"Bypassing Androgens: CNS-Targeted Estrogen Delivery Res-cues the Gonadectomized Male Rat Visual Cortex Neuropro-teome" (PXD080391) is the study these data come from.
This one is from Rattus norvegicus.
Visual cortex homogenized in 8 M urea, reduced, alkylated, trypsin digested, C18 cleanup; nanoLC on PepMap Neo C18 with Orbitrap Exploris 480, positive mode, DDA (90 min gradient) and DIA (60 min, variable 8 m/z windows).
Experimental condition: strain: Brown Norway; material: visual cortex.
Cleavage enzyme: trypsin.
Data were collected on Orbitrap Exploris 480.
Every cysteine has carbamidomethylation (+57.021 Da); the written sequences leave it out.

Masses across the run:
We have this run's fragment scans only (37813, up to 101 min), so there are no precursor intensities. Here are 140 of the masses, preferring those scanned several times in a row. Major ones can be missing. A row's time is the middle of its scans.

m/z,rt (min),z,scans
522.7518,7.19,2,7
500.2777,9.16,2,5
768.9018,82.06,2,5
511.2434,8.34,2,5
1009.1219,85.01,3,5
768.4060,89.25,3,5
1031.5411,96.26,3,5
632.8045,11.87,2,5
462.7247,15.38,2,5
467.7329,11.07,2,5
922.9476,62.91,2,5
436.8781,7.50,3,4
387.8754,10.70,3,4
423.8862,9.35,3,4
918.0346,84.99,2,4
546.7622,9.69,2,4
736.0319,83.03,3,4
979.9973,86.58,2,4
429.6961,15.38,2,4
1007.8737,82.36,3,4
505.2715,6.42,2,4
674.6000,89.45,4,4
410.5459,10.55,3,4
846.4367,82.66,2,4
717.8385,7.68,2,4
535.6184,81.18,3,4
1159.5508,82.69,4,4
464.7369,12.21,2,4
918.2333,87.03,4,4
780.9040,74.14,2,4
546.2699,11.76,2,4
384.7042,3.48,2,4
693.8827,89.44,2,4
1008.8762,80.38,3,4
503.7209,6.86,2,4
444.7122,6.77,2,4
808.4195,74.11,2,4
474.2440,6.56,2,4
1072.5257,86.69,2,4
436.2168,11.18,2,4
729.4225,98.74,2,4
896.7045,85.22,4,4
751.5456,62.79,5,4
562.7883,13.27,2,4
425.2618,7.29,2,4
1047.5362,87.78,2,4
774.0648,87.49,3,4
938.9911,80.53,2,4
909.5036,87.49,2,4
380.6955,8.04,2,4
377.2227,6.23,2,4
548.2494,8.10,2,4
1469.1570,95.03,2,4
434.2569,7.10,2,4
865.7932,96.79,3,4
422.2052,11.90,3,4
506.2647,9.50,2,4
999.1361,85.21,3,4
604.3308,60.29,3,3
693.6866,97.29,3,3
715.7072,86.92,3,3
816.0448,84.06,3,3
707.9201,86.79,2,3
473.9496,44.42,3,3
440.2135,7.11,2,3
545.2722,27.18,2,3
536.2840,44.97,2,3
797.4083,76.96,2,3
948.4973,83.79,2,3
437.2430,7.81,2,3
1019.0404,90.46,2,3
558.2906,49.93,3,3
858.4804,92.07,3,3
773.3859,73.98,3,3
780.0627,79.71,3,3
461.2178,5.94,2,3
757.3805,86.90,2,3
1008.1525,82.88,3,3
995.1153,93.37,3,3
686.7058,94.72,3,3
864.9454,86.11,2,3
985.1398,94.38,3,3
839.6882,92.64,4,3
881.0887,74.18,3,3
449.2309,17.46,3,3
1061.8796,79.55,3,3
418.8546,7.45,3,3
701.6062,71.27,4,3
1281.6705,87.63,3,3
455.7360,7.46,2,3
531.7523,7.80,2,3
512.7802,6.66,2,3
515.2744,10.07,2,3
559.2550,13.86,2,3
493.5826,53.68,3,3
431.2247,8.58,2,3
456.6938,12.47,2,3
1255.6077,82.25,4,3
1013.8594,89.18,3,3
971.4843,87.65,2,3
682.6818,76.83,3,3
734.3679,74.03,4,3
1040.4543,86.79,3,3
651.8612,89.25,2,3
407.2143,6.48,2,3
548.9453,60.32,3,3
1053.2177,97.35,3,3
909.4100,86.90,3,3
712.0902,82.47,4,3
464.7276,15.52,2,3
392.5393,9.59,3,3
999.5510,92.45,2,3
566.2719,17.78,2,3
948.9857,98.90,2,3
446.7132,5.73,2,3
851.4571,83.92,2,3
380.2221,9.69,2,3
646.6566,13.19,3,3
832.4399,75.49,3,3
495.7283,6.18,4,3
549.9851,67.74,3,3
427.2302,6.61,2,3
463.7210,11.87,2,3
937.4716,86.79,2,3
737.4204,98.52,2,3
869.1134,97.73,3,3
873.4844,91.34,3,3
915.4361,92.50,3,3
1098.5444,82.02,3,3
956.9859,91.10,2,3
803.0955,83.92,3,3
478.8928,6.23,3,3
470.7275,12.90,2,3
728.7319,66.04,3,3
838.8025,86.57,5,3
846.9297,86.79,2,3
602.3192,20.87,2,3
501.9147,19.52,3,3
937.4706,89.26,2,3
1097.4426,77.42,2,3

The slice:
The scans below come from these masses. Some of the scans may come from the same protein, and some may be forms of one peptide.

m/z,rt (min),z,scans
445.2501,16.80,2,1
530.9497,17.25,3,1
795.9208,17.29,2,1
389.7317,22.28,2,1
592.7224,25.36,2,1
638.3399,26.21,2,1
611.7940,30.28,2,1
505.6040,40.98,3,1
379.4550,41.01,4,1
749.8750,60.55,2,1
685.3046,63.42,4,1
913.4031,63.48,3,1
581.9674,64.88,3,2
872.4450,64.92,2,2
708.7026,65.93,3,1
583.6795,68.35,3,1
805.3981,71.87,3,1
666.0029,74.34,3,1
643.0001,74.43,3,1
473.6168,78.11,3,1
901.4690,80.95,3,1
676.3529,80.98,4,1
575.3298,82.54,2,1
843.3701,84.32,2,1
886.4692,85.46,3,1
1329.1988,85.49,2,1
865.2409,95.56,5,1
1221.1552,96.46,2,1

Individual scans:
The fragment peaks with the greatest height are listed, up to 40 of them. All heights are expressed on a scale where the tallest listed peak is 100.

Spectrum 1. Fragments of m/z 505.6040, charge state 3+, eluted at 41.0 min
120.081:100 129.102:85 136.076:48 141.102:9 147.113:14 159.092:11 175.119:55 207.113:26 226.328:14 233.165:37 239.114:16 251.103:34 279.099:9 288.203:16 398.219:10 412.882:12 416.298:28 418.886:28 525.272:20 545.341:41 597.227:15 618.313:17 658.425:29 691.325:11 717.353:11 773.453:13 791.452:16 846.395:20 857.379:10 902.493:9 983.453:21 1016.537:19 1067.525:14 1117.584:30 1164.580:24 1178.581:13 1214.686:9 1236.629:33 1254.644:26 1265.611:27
Top hit: FIHTNEDLEKLR
Chance of being right: 0.99
Protein: Glutathione S-transferase A6 (Gsta6, Q6AXY0)
Peak identities:
y_1 175.119
y_2 288.203
y_3 416.298
y_4 545.341
y_5 658.425
y_6 773.453
y_7 902.493
y_8 1016.537
y_9 1117.584
y_10 1254.644
y_10+++ 418.886
b_3 398.219
b_7 857.379
y_10-H2O 1236.629
a_2 233.165
HT internal 239.114
immonium F 120.081

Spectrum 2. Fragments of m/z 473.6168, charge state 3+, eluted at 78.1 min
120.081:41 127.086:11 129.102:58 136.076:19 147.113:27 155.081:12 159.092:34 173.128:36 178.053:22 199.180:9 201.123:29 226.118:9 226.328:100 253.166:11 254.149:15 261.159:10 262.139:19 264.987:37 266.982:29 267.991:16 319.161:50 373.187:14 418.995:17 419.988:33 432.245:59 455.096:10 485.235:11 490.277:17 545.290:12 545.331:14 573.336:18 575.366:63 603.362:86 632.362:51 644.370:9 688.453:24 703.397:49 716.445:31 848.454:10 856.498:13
Top hit: LRYGLLASILGDK
Chance of being right: 0.99
Protein: NADH dehydrogenase [ubiquinone] 1 alpha subcomplex subunit 10, mitochondrial (Ndufa10, Q561S0)
Peak identities:
y_1 147.113
y_2 262.139
y_3 319.161
y_4 432.245
y_5 545.331
y_6 632.362
y_7 703.397
b_4 490.277
b_5 603.362
b_6 716.445
y_1-H2O 129.102
y_12-H2O++ 644.370
b_2-NH3 253.166
b_2-NH3++ 127.086
b_8-H2O 856.498
a_5 575.366
a_6 688.453
SI-CO internal 173.128
SI internal 201.123
immonium Y 136.076

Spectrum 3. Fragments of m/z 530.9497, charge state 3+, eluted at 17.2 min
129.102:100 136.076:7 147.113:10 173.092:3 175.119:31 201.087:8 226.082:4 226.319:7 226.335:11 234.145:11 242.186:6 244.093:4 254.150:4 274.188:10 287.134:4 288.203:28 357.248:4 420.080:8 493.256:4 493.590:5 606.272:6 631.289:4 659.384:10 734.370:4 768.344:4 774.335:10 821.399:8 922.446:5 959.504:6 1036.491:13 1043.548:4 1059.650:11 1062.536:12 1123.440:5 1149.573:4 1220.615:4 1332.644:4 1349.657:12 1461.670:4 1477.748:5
Top hit: LKEAINTSKDQESK
Chance of being right: 0.99
Protein: Synaptosomal-associated protein 29 (Snap29, F7FPA1)
Peak identities:
y_1 147.113
y_2 234.145
y_5 606.272
y_6 734.370
y_7 821.399
y_8 922.446
y_9 1036.491
y_10 1149.573
y_11 1220.615
y_12 1349.657
y_13 1477.748
y_13+++ 493.256
b_2 242.186
y_1-H2O 129.102
y_3-H2O++ 173.092
y_13+++ 13C 493.590

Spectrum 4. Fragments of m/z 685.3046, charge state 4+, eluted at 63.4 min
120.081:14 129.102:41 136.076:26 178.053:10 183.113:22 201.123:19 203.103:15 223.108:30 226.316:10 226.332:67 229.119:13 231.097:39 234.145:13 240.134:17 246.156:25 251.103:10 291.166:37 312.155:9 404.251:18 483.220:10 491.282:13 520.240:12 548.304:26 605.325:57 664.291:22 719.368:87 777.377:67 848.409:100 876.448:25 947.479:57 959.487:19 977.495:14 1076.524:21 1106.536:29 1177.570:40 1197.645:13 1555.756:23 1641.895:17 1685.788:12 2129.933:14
Top hit: SYNPFDDDVEDEDTRPAPWKDAR
Chance of being right: 0.60
Not ruled out: something else (0.40)
Protein: Synaptosomal-associated protein 29 (Snap29, F7FPA1), if the peptide is right
Peak identities:
y_2 246.156
y_10 1197.645
y_14 1685.788
y_18 2129.933
b_2 251.103
a_2 223.108
immonium F 120.081
immonium Y 136.076
Probably mixed in: EKGADYLVTEVENGGSLGSK (3+, m/z 685.01): y_2 234.145, y_3 291.166, y_4 404.251, y_5 491.282, y_6 548.304, y_7 605.325, b_6 664.291, y_8 719.368, b_7 777.377, y_9 848.409, b_8 876.448, y_10 947.479, b_9 977.495, y_11 1076.524, b_10 1106.536, y_12 1177.570

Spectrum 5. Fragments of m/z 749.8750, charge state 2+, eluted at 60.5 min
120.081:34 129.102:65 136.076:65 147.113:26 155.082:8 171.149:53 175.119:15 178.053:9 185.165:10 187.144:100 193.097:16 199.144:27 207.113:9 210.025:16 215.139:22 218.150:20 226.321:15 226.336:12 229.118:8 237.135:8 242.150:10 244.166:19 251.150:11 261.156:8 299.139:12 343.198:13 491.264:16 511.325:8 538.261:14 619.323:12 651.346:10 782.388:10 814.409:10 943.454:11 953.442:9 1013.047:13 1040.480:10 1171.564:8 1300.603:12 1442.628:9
Top hit: VVEDIEYLNYNK
Chance of being right: 0.99
Protein: NADH dehydrogenase [ubiquinone] 1 alpha subcomplex subunit 10, mitochondrial (Ndufa10, Q561S0)
Peak identities:
y_1 147.113
y_2 261.156
y_4 538.261
y_5 651.346
y_6 814.409
y_7 943.454
y_9 1171.564
y_10 1300.603
b_2 199.144
y_1-H2O 129.102
a_2 171.149
immonium Y 136.076

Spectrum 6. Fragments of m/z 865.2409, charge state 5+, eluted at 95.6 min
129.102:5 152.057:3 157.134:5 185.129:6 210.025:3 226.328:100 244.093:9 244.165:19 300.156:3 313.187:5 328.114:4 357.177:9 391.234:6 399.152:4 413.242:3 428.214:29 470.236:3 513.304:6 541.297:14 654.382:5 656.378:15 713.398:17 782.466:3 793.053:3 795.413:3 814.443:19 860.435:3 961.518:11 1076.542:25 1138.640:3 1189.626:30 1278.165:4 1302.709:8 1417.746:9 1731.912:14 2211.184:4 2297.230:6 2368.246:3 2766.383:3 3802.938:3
Top hit: AMAALTDHPYASLTLPDDAASDCLFLRPGLPGTTPFLLHR
Chance of being right: 0.60
Not ruled out: something else (0.40)
Protein: Putative hydrolase DDAH2 (Ddah2, Q6MG60), if the peptide is right
Peak identities:
y_6 782.466
y_10 1138.640
y_20 2297.230
y_21 2368.246
y_25 2766.383
Probably mixed in: ALQDILDFTGPPAFPK (2+, m/z 865.46): b_2 185.129, y_2 244.165, b_3 313.187, y_3 391.234, b_4 428.214, b_5 541.297, b_6 654.382, y_6 656.378, y_7 713.398, y_8 814.443, y_9 961.518, y_10 1076.542, y_11 1189.626, y_12 1302.709

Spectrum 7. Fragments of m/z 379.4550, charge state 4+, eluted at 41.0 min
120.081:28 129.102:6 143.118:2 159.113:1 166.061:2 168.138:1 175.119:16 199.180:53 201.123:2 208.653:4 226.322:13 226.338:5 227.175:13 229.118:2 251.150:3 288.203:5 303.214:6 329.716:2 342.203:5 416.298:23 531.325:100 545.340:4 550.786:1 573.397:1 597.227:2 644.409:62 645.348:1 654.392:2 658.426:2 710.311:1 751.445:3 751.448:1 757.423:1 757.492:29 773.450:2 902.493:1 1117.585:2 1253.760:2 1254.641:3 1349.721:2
Same neutral mass as scan 1, at another charge and at about the same time. Shared peaks include that scan's y_2, y_3, y_4, y_5, y_6, y_7, y_9 and y_10.
Top hit: FIHTNEDLEKLR
Chance of being right: 0.99
Protein: Glutathione S-transferase A6 (Gsta6, Q6AXY0)
Peak identities:
y_1 175.119
y_2 288.203
y_3 416.298
y_3++ 208.653
y_4 545.340
y_5 658.426
y_5++ 329.716
y_6 773.450
y_7 902.493
y_9 1117.585
y_10 1254.641
y_9-NH3++ 550.786
y_11-H2O 1349.721
immonium F 120.081

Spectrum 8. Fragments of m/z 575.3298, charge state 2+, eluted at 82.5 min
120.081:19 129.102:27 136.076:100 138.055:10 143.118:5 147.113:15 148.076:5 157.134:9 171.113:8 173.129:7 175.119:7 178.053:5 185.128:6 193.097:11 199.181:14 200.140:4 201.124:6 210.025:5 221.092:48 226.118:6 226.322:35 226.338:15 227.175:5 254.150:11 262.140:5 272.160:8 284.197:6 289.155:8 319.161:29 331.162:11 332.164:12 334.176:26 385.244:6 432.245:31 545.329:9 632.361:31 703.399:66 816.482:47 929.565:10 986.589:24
Compared with scan 2, this peptide measures about 269.18 Da lighter. Recurring here: that scan's y_1, y_2, y_3, y_4, y_5, y_6 and y_7. Shifted by that mass: that scan's b_4 to 221.092 (b_2 here), b_5 to 334.176 (b_3 here).
Top hit: YGLLASILGDK
Chance of being right: 0.99
Protein: NADH dehydrogenase [ubiquinone] 1 alpha subcomplex subunit 10, mitochondrial (Ndufa10, Q561S0)
Peak identities:
y_1 147.113
y_2 262.140
y_3 319.161
y_4 432.245
y_5 545.329
y_6 632.361
y_7 703.399
y_8 816.482
y_9 929.565
y_10 986.589
b_2 221.092
b_3 334.176
y_1-H2O 129.102
a_2 193.097
GL-CO internal 143.118
LA-CO internal 157.134
GL internal 171.113
SI-CO internal 173.129
LA internal 185.128
LL-CO internal 199.181
SI internal 201.124
LL internal 227.175
LAS-H2O internal 254.150
LAS internal 272.160
GLL internal 284.197
LLAS internal 385.244
immonium Y 136.076

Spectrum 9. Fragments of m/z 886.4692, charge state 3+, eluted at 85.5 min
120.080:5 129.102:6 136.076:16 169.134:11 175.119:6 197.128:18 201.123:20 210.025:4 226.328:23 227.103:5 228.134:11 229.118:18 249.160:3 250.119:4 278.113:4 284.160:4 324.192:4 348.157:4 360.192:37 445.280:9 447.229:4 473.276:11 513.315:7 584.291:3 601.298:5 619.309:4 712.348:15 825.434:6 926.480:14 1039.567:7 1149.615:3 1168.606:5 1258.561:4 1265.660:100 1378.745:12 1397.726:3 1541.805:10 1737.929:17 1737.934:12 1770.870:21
Top hit: EVLNYTTVPVYLPEITIGAHQGSR
Chance of being right: 0.99
Protein: NADH dehydrogenase [ubiquinone] 1 alpha subcomplex subunit 10, mitochondrial (Ndufa10, Q561S0)
Peak identities:
y_1 175.119
y_4 447.229
y_5 584.291
y_7 712.348
y_8 825.434
y_9 926.480
y_10 1039.567
y_11 1168.606
y_12 1265.660
y_13 1378.745
y_14 1541.805
y_16 1737.929
b_2 229.118
b_5 619.309
b_3-H2O 324.192
b_5-H2O 601.298
a_2 201.123
VP-CO internal 169.134
VP internal 197.128
PE internal 227.103
LN internal 228.134
NY-CO internal 250.119
NY internal 278.113
PVY internal 360.192
PVYL internal 473.276
immonium Y 136.076

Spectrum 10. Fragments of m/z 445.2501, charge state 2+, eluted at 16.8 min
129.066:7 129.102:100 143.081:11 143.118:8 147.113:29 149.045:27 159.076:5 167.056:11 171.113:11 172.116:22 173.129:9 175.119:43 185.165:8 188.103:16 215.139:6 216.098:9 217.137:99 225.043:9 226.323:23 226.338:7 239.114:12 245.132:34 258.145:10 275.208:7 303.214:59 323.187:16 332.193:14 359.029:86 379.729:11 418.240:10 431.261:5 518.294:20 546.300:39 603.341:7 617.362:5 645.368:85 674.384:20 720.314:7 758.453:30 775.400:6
Top hit: MLVQDKR
Chance of being right: 0.99
Protein: NADH dehydrogenase [ubiquinone] 1 alpha subcomplex subunit 10, mitochondrial (Ndufa10, Q561S0)
Peak identities:
y_1 175.119
y_2 303.214
y_3 418.240
y_4 546.300
y_5 645.368
y_5++ 323.187
y_6 758.453
y_6++ 379.729
b_2 245.132
a_2 217.137

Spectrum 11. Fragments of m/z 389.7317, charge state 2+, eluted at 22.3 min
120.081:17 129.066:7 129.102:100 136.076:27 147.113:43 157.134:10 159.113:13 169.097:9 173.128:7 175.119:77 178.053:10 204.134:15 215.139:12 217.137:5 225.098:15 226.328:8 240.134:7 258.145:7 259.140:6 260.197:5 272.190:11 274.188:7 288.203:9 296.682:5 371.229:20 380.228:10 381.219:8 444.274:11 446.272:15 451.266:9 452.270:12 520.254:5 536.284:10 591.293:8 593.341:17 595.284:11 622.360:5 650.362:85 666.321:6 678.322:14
Top hit: KGFSIAR
Chance of being right: 0.98
Protein: Gamma-synuclein (Sncg, Q63544)
Peak identities:
y_1 175.119
y_4 446.272
y_5 593.341
y_6 650.362
b_2-NH3 169.097
p-NH3++ 381.219
immonium F 120.081

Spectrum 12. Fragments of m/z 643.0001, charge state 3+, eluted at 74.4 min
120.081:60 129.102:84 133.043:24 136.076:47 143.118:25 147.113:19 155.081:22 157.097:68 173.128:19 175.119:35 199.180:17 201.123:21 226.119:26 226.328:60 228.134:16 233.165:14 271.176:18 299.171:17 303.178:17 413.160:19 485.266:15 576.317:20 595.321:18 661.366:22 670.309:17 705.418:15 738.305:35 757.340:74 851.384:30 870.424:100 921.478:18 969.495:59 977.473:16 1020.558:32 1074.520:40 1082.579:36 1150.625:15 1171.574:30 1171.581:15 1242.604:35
Top hit: VGAGLSSLCLVLSTRPHC
Chance of being right: 0.99
Protein: Putative hydrolase DDAH2 (Ddah2, Q6MG60)
Peak identities:
y_3 413.160
y_5 670.309
y_6 757.340
y_7 870.424
y_8 969.495
y_9 1082.579
y_10 1242.604
b_2 157.097
b_3 228.134
a_2 129.102
LS-CO internal 173.128
LS internal 201.123
GAGL internal 299.171
immonium C(cam) 133.043

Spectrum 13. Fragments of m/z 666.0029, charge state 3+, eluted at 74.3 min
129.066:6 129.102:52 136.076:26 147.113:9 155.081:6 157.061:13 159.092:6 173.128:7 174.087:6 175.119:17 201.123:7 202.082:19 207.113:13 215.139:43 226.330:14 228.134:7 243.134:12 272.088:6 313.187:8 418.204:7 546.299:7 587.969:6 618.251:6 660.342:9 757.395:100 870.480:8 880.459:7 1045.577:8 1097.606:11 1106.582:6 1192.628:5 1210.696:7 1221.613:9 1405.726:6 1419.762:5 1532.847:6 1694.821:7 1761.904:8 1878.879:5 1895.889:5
Top hit: YAPGYNADVGDKWIWLK
Chance of being right: 0.60
Not ruled out: something else (0.40)
Protein: NADH dehydrogenase [ubiquinone] 1 alpha subcomplex subunit 10, mitochondrial (Ndufa10, Q561S0), if the peptide is right
Peak identities:
y_1 147.113
y_8 1045.577
y_15 1761.904
y_15+++ 587.969
y_1-H2O 129.102
a_2 207.113
immonium Y 136.076
immonium W 159.092

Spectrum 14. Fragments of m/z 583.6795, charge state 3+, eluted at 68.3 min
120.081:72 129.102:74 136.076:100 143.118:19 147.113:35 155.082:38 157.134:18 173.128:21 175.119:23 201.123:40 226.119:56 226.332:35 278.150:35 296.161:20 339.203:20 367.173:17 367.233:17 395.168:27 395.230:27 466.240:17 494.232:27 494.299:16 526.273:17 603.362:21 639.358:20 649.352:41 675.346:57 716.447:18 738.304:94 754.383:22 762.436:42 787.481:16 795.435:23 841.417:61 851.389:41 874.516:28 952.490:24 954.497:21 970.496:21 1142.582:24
Compared with scan 2, this peptide measures about 330.19 Da heavier. Recurring here: that scan's b_5, b_6 and y_1. Shifted by that mass: that scan's y_3 to 649.352 (y_6 here), y_4 to 762.436 (y_7 here).
Top hit: LRYGLLASILGDKTTK
Chance of being right: 0.90
Protein: NADH dehydrogenase [ubiquinone] 1 alpha subcomplex subunit 10, mitochondrial (Ndufa10, Q561S0)
Peak identities:
y_1 147.113
y_6 649.352
y_7 762.436
b_5 603.362
b_6 716.447
b_7 787.481
b_8 874.516
b_9++ 494.299
y_1-H2O 129.102
immonium Y 136.076

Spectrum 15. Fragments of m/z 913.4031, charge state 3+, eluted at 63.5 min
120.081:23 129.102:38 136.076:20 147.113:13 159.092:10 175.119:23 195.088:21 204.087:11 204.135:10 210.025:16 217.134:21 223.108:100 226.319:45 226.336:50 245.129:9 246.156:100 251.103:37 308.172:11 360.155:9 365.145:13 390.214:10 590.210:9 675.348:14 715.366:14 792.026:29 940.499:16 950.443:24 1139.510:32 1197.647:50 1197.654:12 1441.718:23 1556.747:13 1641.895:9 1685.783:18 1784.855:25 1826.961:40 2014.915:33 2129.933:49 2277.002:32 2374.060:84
Top hit: SYNPFDDDVEDEDTRPAPWKDAR
Chance of being right: 0.99
Protein: Synaptosomal-associated protein 29 (Snap29, F7FPA1)
Peak identities:
y_1 175.119
y_2 246.156
y_8 940.499
y_10 1197.647
y_12 1441.718
y_13 1556.747
y_14 1685.783
y_15 1784.855
y_16++ 950.443
y_17 2014.915
y_18 2129.933
y_19 2277.002
y_20 2374.060
y_20+++ 792.026
b_2 251.103
b_3 365.145
a_2 223.108
PF-CO internal 217.134
PF internal 245.129
PFD internal 360.155
PFDDD internal 590.210
immonium F 120.081
immonium Y 136.076
immonium W 159.092

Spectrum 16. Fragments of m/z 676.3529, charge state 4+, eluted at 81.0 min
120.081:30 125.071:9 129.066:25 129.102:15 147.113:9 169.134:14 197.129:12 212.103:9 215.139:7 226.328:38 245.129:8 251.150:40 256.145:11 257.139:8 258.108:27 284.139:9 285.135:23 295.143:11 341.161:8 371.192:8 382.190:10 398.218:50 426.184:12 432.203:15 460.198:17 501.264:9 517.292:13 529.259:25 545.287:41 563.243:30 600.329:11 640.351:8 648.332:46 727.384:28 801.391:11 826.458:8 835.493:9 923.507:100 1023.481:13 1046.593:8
Top hit: GAEIVADTFRDFAVSTVPVSGASHLR
Chance of being right: 0.90
Protein: Putative hydrolase DDAH2 (Ddah2, Q6MG60)
Peak identities:
y_6 640.351
y_7 727.384
y_8 826.458
y_9 923.507
y_17+++ 600.329
b_2 129.066
b_3 258.108
b_4 371.192
immonium F 120.081

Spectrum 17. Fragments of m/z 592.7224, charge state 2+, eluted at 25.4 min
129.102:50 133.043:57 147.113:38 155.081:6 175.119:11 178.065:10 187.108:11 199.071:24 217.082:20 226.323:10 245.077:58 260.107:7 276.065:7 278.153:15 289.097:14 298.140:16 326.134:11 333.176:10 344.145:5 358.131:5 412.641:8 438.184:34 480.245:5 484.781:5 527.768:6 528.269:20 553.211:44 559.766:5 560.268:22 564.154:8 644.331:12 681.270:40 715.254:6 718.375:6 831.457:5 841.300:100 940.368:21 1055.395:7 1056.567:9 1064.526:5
Top hit: EDAMMGEDMR
Chance of being right: 0.90
Protein: Fibrocystin (Pkhd1, A0A0G2K2W1)
Peak identities:
y_1 175.119
y_8 940.368
y_9 1055.395
b_2 245.077
a_2 217.082

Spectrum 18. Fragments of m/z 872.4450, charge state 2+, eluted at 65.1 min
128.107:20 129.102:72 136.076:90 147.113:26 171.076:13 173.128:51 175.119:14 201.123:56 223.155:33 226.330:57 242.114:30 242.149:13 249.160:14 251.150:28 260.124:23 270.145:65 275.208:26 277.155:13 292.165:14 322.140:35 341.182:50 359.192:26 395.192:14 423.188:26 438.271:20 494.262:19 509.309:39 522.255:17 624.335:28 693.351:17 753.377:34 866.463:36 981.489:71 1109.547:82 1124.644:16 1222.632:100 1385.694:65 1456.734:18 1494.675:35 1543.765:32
Top hit: VTSAYLQDIEDAYKK
Chance of being right: 0.99
Protein: NADH dehydrogenase [ubiquinone] 1 alpha subcomplex subunit 10, mitochondrial (Ndufa10, Q561S0)
Peak identities:
y_1 147.113
y_2 275.208
y_3 438.271
y_4 509.309
y_5 624.335
y_6 753.377
y_7 866.463
y_8 981.489
y_9 1109.547
y_10 1222.632
y_11 1385.694
y_11++ 693.351
y_12 1456.734
y_13 1543.765
b_2 201.123
b_4 359.192
b_5 522.255
y_1-H2O 129.102
b_3-H2O 270.145
b_4-H2O 341.182
a_2 173.128
a_5 494.262
TSA-H2O internal 242.114
LQ internal 242.149
YL-CO internal 249.160
TSA internal 260.124
YL internal 277.155
YK internal 292.165
SAY internal 322.140
TSAY internal 423.188
immonium Y 136.076

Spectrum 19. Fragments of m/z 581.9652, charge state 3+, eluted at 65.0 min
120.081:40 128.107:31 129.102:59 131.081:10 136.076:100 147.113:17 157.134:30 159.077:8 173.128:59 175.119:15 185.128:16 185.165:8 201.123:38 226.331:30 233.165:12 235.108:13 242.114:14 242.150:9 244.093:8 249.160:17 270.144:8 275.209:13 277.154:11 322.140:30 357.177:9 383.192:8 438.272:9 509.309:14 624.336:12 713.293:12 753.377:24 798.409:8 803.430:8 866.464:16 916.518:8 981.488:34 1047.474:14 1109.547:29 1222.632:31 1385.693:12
The same neutral mass as scan 18, at another charge and at about the same time. The peaks in common include that scan's y_4, y_5, y_6, y_7, y_8, y_9, y_10 and y_11.
Top hit: VTSAYLQDIEDAYKK
Chance of being right: 0.99
Protein: NADH dehydrogenase [ubiquinone] 1 alpha subcomplex subunit 10, mitochondrial (Ndufa10, Q561S0)
Peak identities:
y_1 147.113
y_2 275.209
y_3 438.272
y_4 509.309
y_5 624.336
y_6 753.377
y_7 866.464
y_8 981.488
y_9 1109.547
y_10 1222.632
y_11 1385.693
b_2 201.123
y_1-H2O 129.102
b_3-H2O 270.144
a_2 173.128
SA-CO internal 131.081
SA internal 159.077
AY internal 235.108
LQ internal 242.150
QD internal 244.093
YL-CO internal 249.160
YL internal 277.154
SAY internal 322.140
LQD internal 357.177
immonium Y 136.076

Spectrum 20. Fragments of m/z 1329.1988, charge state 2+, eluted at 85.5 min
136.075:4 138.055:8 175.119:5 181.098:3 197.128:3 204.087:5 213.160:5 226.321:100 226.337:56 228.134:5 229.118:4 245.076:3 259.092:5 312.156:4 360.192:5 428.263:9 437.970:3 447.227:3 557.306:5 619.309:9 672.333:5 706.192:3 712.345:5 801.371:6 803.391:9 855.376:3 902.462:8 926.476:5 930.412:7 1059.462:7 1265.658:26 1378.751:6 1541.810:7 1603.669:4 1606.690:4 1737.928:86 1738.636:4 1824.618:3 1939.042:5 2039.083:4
Same neutral mass as scan 9, at another charge and at about the same time. Shared peaks include scan 9's y_1, y_4, y_7, y_9, y_12, y_13, y_14 and y_16.
Top hit: EVLNYTTVPVYLPEITIGAHQGSR
Chance of being right: 0.90
Protein: NADH dehydrogenase [ubiquinone] 1 alpha subcomplex subunit 10, mitochondrial (Ndufa10, Q561S0)
Peak identities:
y_1 175.119
y_4 447.227
y_7 712.345
y_9 926.476
y_12 1265.658
y_13 1378.751
y_14 1541.810
y_16 1737.928
y_19 2039.083
b_2 229.118
b_5 619.309
b_7-H2O 803.391
b_8-H2O 902.462
VP internal 197.128
VL internal 213.160
LN internal 228.134
PVY internal 360.192
immonium Y 136.075

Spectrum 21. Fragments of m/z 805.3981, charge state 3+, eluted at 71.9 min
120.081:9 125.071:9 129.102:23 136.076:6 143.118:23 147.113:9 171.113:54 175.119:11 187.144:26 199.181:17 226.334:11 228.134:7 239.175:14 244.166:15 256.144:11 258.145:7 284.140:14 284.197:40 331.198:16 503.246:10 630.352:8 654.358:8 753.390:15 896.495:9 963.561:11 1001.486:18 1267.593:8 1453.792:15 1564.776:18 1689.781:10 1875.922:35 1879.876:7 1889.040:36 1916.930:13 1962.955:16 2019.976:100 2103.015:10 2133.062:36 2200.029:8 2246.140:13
Top hit: TIPWLENRVPENTMQAMQQK
Chance of being right: 0.60
Not ruled out: something else (0.40)
Protein: Alpha-actinin-1 (Actn1, Q9Z1P2), if the peptide is right
Peak identities:
y_1 147.113
y_16 1916.930
y_17 2103.015
y_18 2200.029
y_1-H2O 129.102
y_2-NH3 258.145
a_2 187.144
a_3 284.197
Probably mixed in: VALIGSPVDLTYRYDHLGDSPK (3+, m/z 806.09): b_2 171.113, y_2 244.166, y_3 331.198, y_5 503.246, y_7 753.390, y_13 1564.776, y_16 1875.922, y_17 1962.955, y_18 2019.976, y_19 2133.062, y_20 2246.140

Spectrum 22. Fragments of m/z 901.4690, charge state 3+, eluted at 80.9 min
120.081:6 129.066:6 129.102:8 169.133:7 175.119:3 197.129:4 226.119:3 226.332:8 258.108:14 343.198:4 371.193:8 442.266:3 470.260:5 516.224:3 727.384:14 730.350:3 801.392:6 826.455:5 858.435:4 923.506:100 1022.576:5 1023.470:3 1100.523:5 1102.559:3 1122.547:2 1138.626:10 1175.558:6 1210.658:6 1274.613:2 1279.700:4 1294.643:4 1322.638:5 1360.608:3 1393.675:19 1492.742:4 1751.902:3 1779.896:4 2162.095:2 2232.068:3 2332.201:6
Same neutral mass as scan 16, at another charge and at about the same time. Recurring here: scan 16's b_2, b_3, b_4, y_7, y_8 and y_9.
Top hit: GAEIVADTFRDFAVSTVPVSGASHLR
Chance of being right: 0.99
Protein: Putative hydrolase DDAH2 (Ddah2, Q6MG60)
Peak identities:
y_1 175.119
y_7 727.384
y_8 826.455
y_9 923.506
y_10 1022.576
y_12 1210.658
y_20 2162.095
y_22 2332.201
b_2 129.066
b_3 258.108
b_4 371.193
b_5 470.260
b_11 1175.558
b_12 1322.638
b_13 1393.675
b_14 1492.742
b_17 1779.896
a_4 343.198
a_5 442.266
a_12 1294.643
a_17 1751.902
VP-CO internal 169.133
VP internal 197.129
immonium F 120.081

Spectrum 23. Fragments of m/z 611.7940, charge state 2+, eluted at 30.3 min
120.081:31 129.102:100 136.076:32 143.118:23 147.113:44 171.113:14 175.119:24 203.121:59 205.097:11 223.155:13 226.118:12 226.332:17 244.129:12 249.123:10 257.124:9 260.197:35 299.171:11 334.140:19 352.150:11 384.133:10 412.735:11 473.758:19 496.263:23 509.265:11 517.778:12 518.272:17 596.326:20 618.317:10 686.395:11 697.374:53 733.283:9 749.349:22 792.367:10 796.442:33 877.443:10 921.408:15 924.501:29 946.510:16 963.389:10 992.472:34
Top hit: MVDKMDQDLK
Chance of being right: 0.99
Protein: Synaptosomal-associated protein 29 (Snap29, F7FPA1)
Peak identities:
y_1 147.113
y_2 260.197
y_6 749.349
y_7 877.443
y_8 992.472
b_8 963.389
y_1-H2O 129.102
a_2 203.121
Probably mixed in: GLQQVTGHGGLR (2+, m/z 611.84): b_2 171.113, y_1 175.119, b_3 299.171, y_6 596.326, y_7 697.374, y_8 796.442, y_9 924.501

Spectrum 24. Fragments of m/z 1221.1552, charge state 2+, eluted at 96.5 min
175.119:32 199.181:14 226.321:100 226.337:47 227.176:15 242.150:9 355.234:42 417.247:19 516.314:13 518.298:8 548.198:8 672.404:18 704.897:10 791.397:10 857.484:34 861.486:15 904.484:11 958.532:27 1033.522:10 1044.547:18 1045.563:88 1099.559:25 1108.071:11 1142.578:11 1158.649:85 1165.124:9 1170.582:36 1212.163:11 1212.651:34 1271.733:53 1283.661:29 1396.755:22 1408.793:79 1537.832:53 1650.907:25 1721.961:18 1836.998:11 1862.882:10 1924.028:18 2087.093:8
Top hit: LLQYSDALEHLLSTGQGVVLER
Chance of being right: 0.99
Protein: NADH dehydrogenase [ubiquinone] 1 alpha subcomplex subunit 10, mitochondrial (Ndufa10, Q561S0)
Peak identities:
y_1 175.119
y_3 417.247
y_4 516.314
y_6 672.404
y_8 857.484
y_9 958.532
y_10 1045.563
y_11 1158.649
y_12 1271.733
y_13 1408.793
y_13++ 704.897
y_14 1537.832
y_15 1650.907
y_16 1721.961
y_16++ 861.486
y_17 1836.998
y_18 1924.028
y_19 2087.093
y_20++ 1108.071
b_2 227.176
b_3 355.234
b_4 518.298
b_7 791.397
b_8 904.484
b_9 1033.522
b_10 1170.582
b_11 1283.661
b_12 1396.755
y_20-NH3++ 1099.559
a_2 199.181
a_10 1142.578
p-H2O++ 1212.163
p-NH3++ 1212.651
LQ internal 242.150

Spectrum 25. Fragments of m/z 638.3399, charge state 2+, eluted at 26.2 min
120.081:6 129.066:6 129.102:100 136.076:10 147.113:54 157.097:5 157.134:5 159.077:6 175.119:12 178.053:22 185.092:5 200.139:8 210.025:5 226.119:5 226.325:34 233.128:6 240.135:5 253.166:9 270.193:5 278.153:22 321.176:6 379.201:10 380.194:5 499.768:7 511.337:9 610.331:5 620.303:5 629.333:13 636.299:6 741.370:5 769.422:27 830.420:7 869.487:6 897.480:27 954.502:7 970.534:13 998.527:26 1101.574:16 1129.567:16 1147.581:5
Top hit: LRQIEEQTMK
Chance of being right: 0.99
Protein: Radixin (Rdx, Q5PQK5)
Peak identities:
y_1 147.113
y_2 278.153
y_3 379.201
y_5 636.299
b_2 270.193
b_4 511.337
b_6 769.422
b_7 897.480
b_8 998.527
b_8++ 499.768
b_9 1129.567
y_1-H2O 129.102
b_2-NH3 253.166
a_7 869.487
a_8 970.534
a_9 1101.574
p-H2O++ 629.333

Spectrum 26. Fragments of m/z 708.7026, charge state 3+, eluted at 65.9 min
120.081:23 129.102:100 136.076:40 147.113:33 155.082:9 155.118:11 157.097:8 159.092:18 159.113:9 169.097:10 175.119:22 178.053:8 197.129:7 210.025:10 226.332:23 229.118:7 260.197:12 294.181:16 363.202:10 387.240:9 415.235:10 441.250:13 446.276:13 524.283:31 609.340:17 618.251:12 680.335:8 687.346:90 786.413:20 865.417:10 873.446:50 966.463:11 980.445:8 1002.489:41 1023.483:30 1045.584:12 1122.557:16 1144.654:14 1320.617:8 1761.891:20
Top hit: KYAPGYNADVGDKWIWLK
Chance of being right: 0.90
Protein: NADH dehydrogenase [ubiquinone] 1 alpha subcomplex subunit 10, mitochondrial (Ndufa10, Q561S0)
Peak identities:
y_1 147.113
y_2 260.197
y_3 446.276
y_8 1045.584
y_9 1144.654
y_15 1761.891
b_3 363.202
b_6 680.335
b_8 865.417
b_9 980.445
y_1-H2O 129.102
PGYNAD internal 618.251
immonium Y 136.076
immonium W 159.092

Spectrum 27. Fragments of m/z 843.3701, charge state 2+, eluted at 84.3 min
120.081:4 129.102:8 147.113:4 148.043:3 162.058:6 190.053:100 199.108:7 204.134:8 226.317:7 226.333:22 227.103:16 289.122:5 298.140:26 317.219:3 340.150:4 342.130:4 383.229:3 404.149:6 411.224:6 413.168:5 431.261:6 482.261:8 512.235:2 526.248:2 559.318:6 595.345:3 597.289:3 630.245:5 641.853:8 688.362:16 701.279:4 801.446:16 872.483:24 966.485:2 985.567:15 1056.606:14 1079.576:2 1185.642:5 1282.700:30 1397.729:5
Top hit: DASQTGWGYWGSWGK
Chance of being right: 0.60
Not ruled out: something else (0.40)
Protein: Family with sequence similarity 114, member A2 (Fam114a2, A0ABK0LAK6), if the peptide is right
Peak identities:
y_1 147.113
y_2 204.134
y_1-H2O 129.102

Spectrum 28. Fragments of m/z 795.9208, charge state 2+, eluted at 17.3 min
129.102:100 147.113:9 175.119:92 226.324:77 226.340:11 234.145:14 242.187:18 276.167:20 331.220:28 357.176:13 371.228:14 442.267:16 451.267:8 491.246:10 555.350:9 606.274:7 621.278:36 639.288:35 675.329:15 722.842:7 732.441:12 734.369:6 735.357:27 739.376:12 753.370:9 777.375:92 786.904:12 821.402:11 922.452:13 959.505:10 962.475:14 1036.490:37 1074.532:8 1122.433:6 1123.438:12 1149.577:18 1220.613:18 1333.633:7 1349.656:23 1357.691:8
Same neutral mass as scan 3, at another charge and at about the same time. Recurring here: scan 3's y_5, y_6, y_7, y_8, y_9, y_10, y_11 and y_12.
Top hit: LKEAINTSKDQESK
Chance of being right: 0.99
Protein: Synaptosomal-associated protein 29 (Snap29, F7FPA1)
Peak identities:
y_1 147.113
y_2 234.145
y_4 491.246
y_5 606.274
y_6 734.369
y_7 821.402
y_8 922.452
y_9 1036.490
y_10 1149.577
y_11 1220.613
y_12 1349.656
y_12++ 675.329
y_13++ 739.376
b_2 242.187
b_3 371.228
b_4 442.267
b_5 555.350
b_12 1357.691
y_1-H2O 129.102

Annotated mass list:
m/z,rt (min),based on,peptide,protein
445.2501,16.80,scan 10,MLVQDKR,Ndufa10
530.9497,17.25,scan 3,LKEAINTSKDQESK,Snap29
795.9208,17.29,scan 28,LKEAINTSKDQESK,Snap29
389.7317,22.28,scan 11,KGFSIAR,Sncg
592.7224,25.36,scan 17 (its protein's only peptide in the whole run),EDAMMGEDMR,Pkhd1 (rests on one peptide)
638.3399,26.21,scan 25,LRQIEEQTMK,Rdx
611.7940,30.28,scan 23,MVDKMDQDLK,Snap29
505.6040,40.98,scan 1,FIHTNEDLEKLR,Gsta6
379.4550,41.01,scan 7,FIHTNEDLEKLR,Gsta6
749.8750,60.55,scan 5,VVEDIEYLNYNK,Ndufa10
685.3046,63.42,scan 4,SYNPFDDDVEDEDTRPAPWKDAR (uncertain),"Snap29, if the peptide is right"
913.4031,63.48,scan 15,SYNPFDDDVEDEDTRPAPWKDAR,Snap29
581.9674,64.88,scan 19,VTSAYLQDIEDAYKK,Ndufa10
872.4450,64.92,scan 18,VTSAYLQDIEDAYKK,Ndufa10
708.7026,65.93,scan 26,KYAPGYNADVGDKWIWLK,Ndufa10
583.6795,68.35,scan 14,LRYGLLASILGDKTTK,Ndufa10
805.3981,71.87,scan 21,TIPWLENRVPENTMQAMQQK (uncertain),"Actn1, if the peptide is right"
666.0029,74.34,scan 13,YAPGYNADVGDKWIWLK (uncertain),"Ndufa10, if the peptide is right"
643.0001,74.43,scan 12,VGAGLSSLCLVLSTRPHC,Ddah2
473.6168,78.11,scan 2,LRYGLLASILGDK,Ndufa10
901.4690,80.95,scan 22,GAEIVADTFRDFAVSTVPVSGASHLR,Ddah2
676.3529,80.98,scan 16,GAEIVADTFRDFAVSTVPVSGASHLR,Ddah2
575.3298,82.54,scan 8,YGLLASILGDK,Ndufa10
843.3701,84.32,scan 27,DASQTGWGYWGSWGK (uncertain),"Fam114a2, if the peptide is right"
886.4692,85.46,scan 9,EVLNYTTVPVYLPEITIGAHQGSR,Ndufa10
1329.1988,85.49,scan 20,EVLNYTTVPVYLPEITIGAHQGSR,Ndufa10
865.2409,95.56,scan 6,AMAALTDHPYASLTLPDDAASDCLFLRPGLPGTTPFLLHR (uncertain),"Ddah2, if the peptide is right"
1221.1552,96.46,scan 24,LLQYSDALEHLLSTGQGVVLER,Ndufa10

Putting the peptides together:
- Scans 2, 5, 8, 9, 10, 14, 18, 19, 20, 24 and 26: 9 peptides of NADH dehydrogenase [ubiquinone] 1 alpha subcomplex subunit 10, mitochondrial (Ndufa10, Q561S0). These scans cover residues 36-51, 140-161, 229-243, 269-280, 296-326 and 338-355 of its 355 residues. Scan 13 may belong here too.
- Scans 3, 15, 23 and 28: 3 peptides of Synaptosomal-associated protein 29 (Snap29, F7FPA1). These scans cover residues 7-29, 94-103 and 147-160 of its 258 residues. Scan 4 may belong here too.
- Scans 12, 16 and 22: 2 peptides of Putative hydrolase DDAH2 (Ddah2, Q6MG60). These scans cover residues 148-173 and 268-285 of its 285 residues. Scan 6 may belong here too.